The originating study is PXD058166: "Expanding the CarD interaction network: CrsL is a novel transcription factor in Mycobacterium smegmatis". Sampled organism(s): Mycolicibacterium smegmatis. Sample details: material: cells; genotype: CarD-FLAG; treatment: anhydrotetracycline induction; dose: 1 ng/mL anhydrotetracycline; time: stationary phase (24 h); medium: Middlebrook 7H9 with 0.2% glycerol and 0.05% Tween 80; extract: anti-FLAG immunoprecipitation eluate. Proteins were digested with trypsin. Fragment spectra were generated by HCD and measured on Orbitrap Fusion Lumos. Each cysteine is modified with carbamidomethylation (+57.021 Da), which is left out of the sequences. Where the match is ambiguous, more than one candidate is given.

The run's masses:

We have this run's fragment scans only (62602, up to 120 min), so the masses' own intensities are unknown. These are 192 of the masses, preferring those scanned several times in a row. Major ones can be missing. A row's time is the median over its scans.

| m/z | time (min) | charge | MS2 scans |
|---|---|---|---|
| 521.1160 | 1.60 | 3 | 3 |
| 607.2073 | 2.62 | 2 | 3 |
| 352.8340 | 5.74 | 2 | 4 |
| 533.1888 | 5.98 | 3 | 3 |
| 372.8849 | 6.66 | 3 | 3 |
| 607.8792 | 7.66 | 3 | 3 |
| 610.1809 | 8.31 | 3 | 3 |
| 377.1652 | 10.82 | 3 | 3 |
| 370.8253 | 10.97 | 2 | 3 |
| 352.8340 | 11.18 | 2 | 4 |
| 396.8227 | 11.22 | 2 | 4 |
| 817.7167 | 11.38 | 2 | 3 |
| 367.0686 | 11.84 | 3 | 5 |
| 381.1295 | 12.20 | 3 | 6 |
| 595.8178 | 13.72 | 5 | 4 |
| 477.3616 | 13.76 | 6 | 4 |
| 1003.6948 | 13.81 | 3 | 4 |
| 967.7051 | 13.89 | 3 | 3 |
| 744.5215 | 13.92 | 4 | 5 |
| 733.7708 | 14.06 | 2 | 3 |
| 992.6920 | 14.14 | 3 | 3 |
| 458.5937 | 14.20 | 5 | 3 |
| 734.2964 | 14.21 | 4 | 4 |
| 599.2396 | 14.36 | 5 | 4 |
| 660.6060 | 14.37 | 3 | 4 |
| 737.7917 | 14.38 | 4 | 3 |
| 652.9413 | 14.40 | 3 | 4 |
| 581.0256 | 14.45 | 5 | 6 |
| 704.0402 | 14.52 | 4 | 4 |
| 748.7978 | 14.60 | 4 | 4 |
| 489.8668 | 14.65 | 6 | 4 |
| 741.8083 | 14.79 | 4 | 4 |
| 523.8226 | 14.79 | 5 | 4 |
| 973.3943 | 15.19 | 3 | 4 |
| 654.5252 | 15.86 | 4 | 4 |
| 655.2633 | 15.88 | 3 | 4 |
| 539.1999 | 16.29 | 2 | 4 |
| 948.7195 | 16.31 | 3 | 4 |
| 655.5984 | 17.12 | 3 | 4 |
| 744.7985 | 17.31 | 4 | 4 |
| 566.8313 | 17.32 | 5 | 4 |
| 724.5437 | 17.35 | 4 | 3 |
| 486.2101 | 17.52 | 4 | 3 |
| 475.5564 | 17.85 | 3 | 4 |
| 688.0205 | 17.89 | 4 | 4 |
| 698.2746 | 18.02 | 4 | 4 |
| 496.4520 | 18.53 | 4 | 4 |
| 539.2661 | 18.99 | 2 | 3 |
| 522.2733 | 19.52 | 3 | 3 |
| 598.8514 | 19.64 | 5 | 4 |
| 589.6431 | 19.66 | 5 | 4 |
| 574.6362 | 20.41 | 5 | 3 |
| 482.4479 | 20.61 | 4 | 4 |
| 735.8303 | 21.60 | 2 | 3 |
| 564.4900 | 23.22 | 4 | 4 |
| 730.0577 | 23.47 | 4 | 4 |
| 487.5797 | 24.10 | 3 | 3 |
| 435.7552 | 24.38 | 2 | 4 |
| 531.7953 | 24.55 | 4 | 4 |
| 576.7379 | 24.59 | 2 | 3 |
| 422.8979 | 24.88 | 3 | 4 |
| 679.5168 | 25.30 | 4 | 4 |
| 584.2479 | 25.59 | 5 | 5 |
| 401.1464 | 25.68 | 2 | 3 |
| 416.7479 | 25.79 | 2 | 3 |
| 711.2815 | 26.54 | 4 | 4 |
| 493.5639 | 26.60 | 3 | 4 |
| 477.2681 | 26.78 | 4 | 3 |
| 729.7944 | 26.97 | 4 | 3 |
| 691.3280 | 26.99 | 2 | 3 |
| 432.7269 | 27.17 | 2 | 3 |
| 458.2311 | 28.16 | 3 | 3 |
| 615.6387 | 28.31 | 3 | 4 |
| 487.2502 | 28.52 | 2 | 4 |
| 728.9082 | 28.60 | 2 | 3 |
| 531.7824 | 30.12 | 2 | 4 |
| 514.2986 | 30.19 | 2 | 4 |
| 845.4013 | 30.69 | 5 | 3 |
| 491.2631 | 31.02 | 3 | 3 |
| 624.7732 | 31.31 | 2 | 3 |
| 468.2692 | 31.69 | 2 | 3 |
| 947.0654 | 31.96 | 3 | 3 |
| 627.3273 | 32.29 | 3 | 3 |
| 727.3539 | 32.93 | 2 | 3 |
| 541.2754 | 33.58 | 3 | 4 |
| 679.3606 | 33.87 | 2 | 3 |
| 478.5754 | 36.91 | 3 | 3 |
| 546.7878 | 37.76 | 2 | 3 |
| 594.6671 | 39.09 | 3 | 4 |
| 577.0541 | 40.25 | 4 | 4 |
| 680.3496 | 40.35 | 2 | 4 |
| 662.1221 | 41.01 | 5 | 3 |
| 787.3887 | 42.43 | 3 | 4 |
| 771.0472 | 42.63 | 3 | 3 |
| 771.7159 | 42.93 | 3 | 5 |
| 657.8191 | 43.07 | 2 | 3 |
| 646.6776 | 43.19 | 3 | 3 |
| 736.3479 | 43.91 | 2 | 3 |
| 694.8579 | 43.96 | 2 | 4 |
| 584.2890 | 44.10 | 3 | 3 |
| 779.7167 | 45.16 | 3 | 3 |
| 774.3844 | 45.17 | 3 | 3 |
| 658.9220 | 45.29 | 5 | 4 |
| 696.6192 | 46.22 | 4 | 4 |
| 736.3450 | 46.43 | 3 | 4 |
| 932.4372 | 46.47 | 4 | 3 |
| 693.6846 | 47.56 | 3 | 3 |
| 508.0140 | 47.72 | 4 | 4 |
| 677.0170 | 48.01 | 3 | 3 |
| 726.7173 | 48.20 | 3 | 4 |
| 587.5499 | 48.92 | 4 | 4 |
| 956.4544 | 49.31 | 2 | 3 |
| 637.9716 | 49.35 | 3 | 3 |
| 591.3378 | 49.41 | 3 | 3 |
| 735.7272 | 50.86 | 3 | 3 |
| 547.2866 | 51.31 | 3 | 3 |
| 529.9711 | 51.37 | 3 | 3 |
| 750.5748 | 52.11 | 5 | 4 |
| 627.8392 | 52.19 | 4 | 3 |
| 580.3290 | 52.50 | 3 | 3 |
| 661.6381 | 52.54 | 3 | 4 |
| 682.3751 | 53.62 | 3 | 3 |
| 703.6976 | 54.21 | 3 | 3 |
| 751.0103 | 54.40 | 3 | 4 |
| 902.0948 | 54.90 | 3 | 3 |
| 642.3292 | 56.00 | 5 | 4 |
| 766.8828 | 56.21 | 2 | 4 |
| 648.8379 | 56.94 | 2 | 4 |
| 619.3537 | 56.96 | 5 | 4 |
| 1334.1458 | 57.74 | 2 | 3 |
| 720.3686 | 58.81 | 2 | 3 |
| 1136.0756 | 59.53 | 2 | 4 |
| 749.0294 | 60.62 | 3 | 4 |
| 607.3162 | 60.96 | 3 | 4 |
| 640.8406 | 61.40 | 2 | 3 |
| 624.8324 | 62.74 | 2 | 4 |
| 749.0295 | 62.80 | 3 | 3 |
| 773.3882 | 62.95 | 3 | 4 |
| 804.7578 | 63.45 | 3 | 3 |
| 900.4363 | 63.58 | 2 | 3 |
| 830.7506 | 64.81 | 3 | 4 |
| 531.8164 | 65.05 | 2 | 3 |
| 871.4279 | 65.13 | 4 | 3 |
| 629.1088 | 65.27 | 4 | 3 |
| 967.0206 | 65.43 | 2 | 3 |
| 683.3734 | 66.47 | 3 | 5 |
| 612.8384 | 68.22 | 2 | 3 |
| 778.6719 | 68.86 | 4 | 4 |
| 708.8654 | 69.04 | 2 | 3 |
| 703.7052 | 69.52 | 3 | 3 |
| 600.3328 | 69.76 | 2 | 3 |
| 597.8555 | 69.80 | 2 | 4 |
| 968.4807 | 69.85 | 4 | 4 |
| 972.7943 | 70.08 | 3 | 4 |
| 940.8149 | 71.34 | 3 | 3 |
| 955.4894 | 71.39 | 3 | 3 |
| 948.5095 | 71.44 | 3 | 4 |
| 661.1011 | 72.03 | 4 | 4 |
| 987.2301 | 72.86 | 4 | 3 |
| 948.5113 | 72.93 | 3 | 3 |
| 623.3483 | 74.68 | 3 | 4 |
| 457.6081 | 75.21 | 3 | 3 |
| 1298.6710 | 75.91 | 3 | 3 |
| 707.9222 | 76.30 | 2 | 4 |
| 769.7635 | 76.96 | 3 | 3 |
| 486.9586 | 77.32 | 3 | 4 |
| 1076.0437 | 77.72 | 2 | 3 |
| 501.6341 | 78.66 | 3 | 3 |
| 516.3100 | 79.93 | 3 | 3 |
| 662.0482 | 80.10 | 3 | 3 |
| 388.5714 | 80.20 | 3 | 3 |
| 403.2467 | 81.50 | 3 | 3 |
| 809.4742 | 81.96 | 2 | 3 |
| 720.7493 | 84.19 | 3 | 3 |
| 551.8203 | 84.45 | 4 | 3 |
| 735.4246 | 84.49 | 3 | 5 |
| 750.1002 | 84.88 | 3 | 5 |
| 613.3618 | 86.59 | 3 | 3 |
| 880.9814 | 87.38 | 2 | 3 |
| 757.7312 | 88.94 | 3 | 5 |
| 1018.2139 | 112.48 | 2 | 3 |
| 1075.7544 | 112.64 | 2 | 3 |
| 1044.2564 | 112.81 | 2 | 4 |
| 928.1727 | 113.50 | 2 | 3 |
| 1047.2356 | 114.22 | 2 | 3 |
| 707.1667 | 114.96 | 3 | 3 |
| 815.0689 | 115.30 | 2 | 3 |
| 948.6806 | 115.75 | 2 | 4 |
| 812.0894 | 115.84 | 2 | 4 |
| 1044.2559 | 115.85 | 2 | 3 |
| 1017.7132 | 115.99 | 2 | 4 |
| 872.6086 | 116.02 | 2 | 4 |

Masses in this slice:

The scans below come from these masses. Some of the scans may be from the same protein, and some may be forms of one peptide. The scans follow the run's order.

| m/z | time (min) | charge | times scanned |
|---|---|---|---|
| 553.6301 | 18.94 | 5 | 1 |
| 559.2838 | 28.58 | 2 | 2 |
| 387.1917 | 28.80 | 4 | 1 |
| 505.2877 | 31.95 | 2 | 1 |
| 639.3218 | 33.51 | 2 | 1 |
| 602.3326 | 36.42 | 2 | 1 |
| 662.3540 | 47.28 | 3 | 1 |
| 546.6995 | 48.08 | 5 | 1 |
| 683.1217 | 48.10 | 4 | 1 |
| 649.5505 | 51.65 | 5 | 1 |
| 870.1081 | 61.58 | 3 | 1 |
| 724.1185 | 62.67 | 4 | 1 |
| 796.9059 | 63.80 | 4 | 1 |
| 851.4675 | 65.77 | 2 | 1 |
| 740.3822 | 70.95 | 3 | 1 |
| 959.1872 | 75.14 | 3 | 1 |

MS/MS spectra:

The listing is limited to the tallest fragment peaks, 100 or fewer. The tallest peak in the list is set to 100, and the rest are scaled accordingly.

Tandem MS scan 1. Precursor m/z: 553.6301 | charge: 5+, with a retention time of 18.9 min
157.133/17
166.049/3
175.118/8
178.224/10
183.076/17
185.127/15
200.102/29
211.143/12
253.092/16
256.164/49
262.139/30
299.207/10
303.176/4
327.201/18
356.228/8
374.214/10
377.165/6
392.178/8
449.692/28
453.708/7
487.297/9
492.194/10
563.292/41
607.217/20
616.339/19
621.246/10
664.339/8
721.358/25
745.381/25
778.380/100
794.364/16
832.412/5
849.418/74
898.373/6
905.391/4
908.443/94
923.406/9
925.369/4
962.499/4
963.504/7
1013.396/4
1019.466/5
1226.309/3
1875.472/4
Candidate peptides: no reliable match

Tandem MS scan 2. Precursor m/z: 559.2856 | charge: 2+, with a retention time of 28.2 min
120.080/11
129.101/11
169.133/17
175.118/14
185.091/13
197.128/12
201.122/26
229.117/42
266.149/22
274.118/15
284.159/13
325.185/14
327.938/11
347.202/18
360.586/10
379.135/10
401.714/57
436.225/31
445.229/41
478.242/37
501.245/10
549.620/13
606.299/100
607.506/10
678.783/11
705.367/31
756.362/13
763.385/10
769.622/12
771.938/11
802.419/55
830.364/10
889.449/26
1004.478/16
Candidate peptides: {"LDSPVQMTAR": "almost certain, 99%"}
Fragment annotation: 169.133 [int. PV-CO], 175.118 [y1], 185.091 [int. SP], 197.128 [int. PV], 201.122 [a2], 229.117 [b2], 266.149 [int. SPV-H2O], 284.159 [int. SPV], 325.185 [int. PVQ], 347.202 [y3], 401.714 [y7²⁺], 436.225 [y8-H2O²⁺], 445.229 [y8²⁺], 478.242 [y4], 606.299 [y5], 705.367 [y6], 802.419 [y7], 889.449 [y8], 1004.478 [y9]

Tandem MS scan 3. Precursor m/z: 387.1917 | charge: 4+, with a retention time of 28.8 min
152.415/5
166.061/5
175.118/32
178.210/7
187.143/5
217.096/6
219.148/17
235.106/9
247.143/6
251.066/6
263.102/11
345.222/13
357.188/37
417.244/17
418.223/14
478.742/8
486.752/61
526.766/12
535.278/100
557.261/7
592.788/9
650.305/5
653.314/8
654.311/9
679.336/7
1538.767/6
Candidate peptides: {"VFDDPHRFDIER": "almost certain, 99%"}
Fragment annotation: 175.118 [y1], 219.148 [a2], 235.106 [int. FD-CO], 247.143 [b2], 263.102 [int. FD], 357.188 [y8³⁺], 417.244 [y3], 418.223 [y6²⁺], 486.752 [y7²⁺], 526.766 [y8-NH3²⁺], 535.278 [y8²⁺], 592.788 [y9²⁺], 650.305 [y10²⁺], 653.314 [int. PHRFD], 679.336 [y5]

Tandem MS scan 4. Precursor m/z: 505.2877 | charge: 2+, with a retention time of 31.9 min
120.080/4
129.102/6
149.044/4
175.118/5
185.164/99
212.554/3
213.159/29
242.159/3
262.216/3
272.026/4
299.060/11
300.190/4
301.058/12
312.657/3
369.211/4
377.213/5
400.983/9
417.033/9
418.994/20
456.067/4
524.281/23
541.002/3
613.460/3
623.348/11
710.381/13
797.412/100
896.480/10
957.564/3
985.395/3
Candidate peptides: {"LVSSVFTTR": "almost certain, 99%"}
Fragment annotation: 120.080 [immonium F], 175.118 [y1], 185.164 [a2], 213.159 [b2], 300.190 [b3], 369.211 [b4-H2O], 377.213 [y3], 524.281 [y4], 623.348 [y5], 710.381 [y6], 797.412 [y7], 896.480 [y8]

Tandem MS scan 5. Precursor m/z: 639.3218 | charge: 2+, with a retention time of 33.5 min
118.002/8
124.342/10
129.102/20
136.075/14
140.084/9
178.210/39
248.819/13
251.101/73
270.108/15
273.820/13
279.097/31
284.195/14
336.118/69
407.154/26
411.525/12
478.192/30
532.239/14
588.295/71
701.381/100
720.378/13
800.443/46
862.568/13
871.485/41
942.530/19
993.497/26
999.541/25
Candidate peptides: {"DYGAAVLGPDTAK": "almost certain, 99%"}
Fragment annotation: 129.102 [y1-H2O], 136.075 [immonium Y], 251.101 [a2], 270.108 [int. GPD], 279.097 [b2], 284.195 [int. AVL], 336.118 [b3], 407.154 [b4], 478.192 [b5], 588.295 [y6], 701.381 [y7], 800.443 [y8], 871.485 [y9], 942.530 [y10], 999.541 [y11]

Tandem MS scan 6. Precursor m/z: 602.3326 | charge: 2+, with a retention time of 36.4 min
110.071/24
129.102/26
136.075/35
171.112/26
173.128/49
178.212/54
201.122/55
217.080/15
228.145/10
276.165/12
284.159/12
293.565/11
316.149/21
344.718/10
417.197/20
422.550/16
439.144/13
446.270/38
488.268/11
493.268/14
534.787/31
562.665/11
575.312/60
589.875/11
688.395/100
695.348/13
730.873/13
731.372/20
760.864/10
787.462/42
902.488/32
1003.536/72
Candidate peptides: {"VTTDVLETVAR": "almost certain, 99%"}
Fragment annotation: 171.112 [int. VA], 173.128 [a2], 201.122 [b2], 217.080 [int. TD], 228.145 [y2-H2O], 284.159 [b3-H2O], 316.149 [int. TDV], 417.197 [b4], 446.270 [y4], 493.268 [y9-H2O²⁺], 575.312 [y5], 688.395 [y6], 787.462 [y7], 902.488 [y8], 1003.536 [y9]

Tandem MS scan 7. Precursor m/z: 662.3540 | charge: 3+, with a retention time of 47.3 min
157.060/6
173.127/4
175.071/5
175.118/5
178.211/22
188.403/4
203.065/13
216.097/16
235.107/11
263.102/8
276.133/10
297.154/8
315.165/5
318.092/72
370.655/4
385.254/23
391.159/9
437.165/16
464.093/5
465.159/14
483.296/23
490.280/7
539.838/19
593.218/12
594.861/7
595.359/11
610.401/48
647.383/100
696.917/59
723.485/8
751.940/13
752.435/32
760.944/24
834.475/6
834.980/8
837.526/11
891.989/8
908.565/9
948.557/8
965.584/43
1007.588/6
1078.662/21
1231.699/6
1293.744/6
Candidate peptides: {"SDDFQVSQLGANLPKPLR": "almost certain, 99%"}
Fragment annotation: 175.071 [a2], 175.118 [y1], 203.065 [b2], 216.097 [int. SQ], 235.107 [int. DF-CO], 263.102 [int. DF], 276.133 [int. FQ], 297.154 [int. QVS-H2O], 315.165 [int. QVS], 318.092 [b3], 385.254 [y3], 391.159 [int. DFQ], 437.165 [a4], 465.159 [b4], 483.296 [y9²⁺], 539.838 [y10²⁺], 593.218 [b5], 595.359 [y11-NH3²⁺], 610.401 [y5], 647.383 [y12²⁺], 696.917 [y13²⁺], 723.485 [y6], 751.940 [y14-H2O²⁺], 752.435 [y14-NH3²⁺], 760.944 [y14²⁺], 834.475 [y15²⁺], 834.980 [y15²⁺ 13C], 837.526 [y7], 891.989 [y16²⁺], 908.565 [y8], 948.557 [y9-NH3], 965.584 [y9], 1078.662 [y10]

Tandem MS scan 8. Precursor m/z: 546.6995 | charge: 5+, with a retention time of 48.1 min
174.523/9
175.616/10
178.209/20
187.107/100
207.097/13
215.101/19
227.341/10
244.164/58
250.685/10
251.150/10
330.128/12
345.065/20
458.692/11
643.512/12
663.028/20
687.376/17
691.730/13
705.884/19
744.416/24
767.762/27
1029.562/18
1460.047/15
Candidate peptides: {"DVDVAGTAVGRGELVVLHIAGANRDPK": "about even, 60%"}
Fragment annotation: 187.107 [a2], 215.101 [b2], 244.164 [y2], 251.150 [int. LH], 330.128 [b3], 767.762 [y23³⁺]

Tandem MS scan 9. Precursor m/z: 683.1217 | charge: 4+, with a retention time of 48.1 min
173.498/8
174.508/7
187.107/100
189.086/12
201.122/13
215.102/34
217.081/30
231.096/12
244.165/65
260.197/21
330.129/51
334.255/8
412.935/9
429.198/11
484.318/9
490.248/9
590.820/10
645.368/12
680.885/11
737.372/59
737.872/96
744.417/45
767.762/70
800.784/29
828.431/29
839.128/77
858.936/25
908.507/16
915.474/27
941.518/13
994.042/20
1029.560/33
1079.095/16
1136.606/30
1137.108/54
Candidate peptides: {"DVDVAGTAVGRGELVVLHIAGANRDPK": "about even, 60%"}
Fragment annotation: 187.107 [a2], 215.102 [b2], 244.165 [y2], 330.129 [b3], 429.198 [b4], 767.762 [y23³⁺], 800.784 [y24³⁺], 828.431 [y8], 839.128 [y25³⁺], 941.518 [y9]

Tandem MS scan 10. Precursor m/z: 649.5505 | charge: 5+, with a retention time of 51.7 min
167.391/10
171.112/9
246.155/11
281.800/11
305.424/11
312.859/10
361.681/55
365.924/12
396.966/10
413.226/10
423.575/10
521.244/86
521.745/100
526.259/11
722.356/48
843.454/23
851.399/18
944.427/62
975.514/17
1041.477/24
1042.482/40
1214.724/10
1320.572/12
Candidate peptides: {"WIADKTNPGLLHPIEPPSLLSIEPPDHTR": "about even, 60%"}
Fragment annotation: 361.681 [y6²⁺], 413.226 [y3], 526.259 [y9²⁺], 722.356 [y6], 843.454 [b15²⁺], 851.399 [y7], 975.514 [b18-NH3²⁺]

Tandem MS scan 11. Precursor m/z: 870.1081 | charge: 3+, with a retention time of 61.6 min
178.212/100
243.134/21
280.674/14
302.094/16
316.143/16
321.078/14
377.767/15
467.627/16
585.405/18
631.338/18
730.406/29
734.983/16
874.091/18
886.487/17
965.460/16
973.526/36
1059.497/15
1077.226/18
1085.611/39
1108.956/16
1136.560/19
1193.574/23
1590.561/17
Candidate peptides: {"VEQTAHELLDGLEAESGVVDIVER": "highly likely, 90%"}
Fragment annotation: 631.338 [y5], 730.406 [y6], 886.487 [y8], 973.526 [y9], 1136.560 [b10], 1193.574 [b11]

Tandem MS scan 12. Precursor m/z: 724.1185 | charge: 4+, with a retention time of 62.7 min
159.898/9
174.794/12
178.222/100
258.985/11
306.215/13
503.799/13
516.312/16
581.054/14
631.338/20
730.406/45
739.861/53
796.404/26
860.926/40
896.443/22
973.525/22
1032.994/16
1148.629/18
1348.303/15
Compared with scan 11, this peptide measures about 285.14 Da heavier. The peaks in common include that scan's y5, y6 and y9.
Candidate peptides: {"ERVEQTAHELLDGLEAESGVVDIVER": "highly likely, 90%"}
Fragment annotation: 516.312 [y4], 631.338 [y5], 730.406 [y6], 739.861 [b13²⁺], 796.404 [b14²⁺], 860.926 [b15²⁺], 896.443 [b16²⁺], 973.525 [y9], 1032.994 [b19²⁺]

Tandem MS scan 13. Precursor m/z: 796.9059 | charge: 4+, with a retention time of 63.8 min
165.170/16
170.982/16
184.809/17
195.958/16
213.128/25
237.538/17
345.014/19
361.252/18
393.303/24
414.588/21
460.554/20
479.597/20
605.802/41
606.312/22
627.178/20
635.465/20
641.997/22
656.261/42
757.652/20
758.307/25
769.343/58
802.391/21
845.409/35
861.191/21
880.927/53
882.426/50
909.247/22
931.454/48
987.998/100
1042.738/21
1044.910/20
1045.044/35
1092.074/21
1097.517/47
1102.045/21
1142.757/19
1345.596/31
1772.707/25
Candidate peptides: {"RDPGDDLLSQIITASESGATGEPLTDRELK": "highly likely, 90%"}
Fragment annotation: 605.802 [b11²⁺], 656.261 [b6], 769.343 [b7], 845.409 [y16²⁺], 880.927 [y17²⁺], 882.426 [b8], 931.454 [y18²⁺], 987.998 [y19²⁺], 1097.517 [b10]

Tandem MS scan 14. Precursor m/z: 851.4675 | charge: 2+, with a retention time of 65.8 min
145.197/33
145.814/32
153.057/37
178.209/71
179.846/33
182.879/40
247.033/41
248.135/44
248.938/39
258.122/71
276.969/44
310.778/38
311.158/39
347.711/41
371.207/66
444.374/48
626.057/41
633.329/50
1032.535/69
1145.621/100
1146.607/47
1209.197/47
Candidate peptides: {"WALSVLNTALGGGLSSR": "highly likely, 90%"}
Fragment annotation: 258.122 [b2], 371.207 [b3], 633.329 [y7], 1032.535 [y11], 1145.621 [y12]

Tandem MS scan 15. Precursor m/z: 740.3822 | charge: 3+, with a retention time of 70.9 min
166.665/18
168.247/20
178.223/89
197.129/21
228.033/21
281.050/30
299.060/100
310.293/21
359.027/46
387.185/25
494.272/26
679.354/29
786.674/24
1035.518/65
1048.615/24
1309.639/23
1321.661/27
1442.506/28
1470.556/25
Candidate peptides: {"TAVDIAQTVDAVGGELNAFTAR": "about even, 60%"}
Fragment annotation: 387.185 [b4], 494.272 [y4], 679.354 [y6], 1035.518 [y10]

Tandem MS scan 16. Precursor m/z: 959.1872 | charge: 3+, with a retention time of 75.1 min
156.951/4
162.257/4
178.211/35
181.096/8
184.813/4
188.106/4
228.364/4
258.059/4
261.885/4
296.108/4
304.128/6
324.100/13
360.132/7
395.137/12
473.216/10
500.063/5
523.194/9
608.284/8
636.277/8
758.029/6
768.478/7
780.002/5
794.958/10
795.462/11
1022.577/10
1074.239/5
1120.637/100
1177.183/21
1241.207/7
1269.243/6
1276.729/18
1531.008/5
Candidate peptides: {"YCAQLPVAVIGDILGVPEPDRPNILR": "highly likely, 90%"}
Fragment annotation: 296.108 [a2], 324.100 [b2], 360.132 [int. CAQ], 395.137 [b3], 473.216 [int. CAQL], 523.194 [b4], 608.284 [a5], 636.277 [b5], 768.478 [y6], 794.958 [y14²⁺], 795.462 [y14²⁺ 13C], 1022.577 [y19²⁺], 1120.637 [y21²⁺], 1177.183 [y22²⁺], 1241.207 [y23²⁺], 1276.729 [y24²⁺]

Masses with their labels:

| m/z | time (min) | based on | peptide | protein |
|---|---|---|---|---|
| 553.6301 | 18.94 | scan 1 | not assigned | - |
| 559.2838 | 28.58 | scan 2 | LDSPVQMTAR | cyp140 |
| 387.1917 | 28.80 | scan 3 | VFDDPHRFDIER | cyp140 |
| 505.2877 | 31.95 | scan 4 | LVSSVFTTR | cyp140 |
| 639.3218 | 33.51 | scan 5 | DYGAAVLGPDTAK | Zinc protease PepR (I7G0G1) |
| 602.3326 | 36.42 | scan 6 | VTTDVLETVAR | Zinc protease PepR (I7G0G1) |
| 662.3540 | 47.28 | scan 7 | SDDFQVSQLGANLPKPLR | cyp140 |
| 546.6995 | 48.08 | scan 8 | DVDVAGTAVGRGELVVLHIAGANRDPK (uncertain) | cyp140, if the peptide is right |
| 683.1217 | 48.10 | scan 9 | DVDVAGTAVGRGELVVLHIAGANRDPK (uncertain) | cyp140, if the peptide is right |
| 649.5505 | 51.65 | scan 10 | WIADKTNPGLLHPIEPPSLLSIEPPDHTR (uncertain) | cyp140, if the peptide is right |
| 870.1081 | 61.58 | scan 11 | VEQTAHELLDGLEAESGVVDIVER | cyp140 |
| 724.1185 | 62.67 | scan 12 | ERVEQTAHELLDGLEAESGVVDIVER | cyp140 |
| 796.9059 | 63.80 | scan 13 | RDPGDDLLSQIITASESGATGEPLTDRELK | cyp140 |
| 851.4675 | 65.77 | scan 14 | WALSVLNTALGGGLSSR | Zinc protease PepR (I7G0G1) |
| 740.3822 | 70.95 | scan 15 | TAVDIAQTVDAVGGELNAFTAR (uncertain) | Zinc protease PepR (I7G0G1), if the peptide is right |
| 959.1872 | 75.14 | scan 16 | YCAQLPVAVIGDILGVPEPDRPNILR | cyp140 |

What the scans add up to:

- Scans 2, 3, 4, 7, 11, 12, 13 and 16: 8 peptides of Steroid C26-monooxygenase (cyp140, I7G3R5). These scans cover residues 75-92, 125-133, 140-191, 232-261, 313-322 and 354-365 of its 438 residues. Scans 8, 9 and 10 may belong here too.
- Scans 5, 6 and 14: 3 peptides of Zinc protease PepR (MSMEI_2594, I7G0G1). These scans cover residues 295-311, 356-366 and 438-450 of its 462 residues. Scan 15 may belong here too.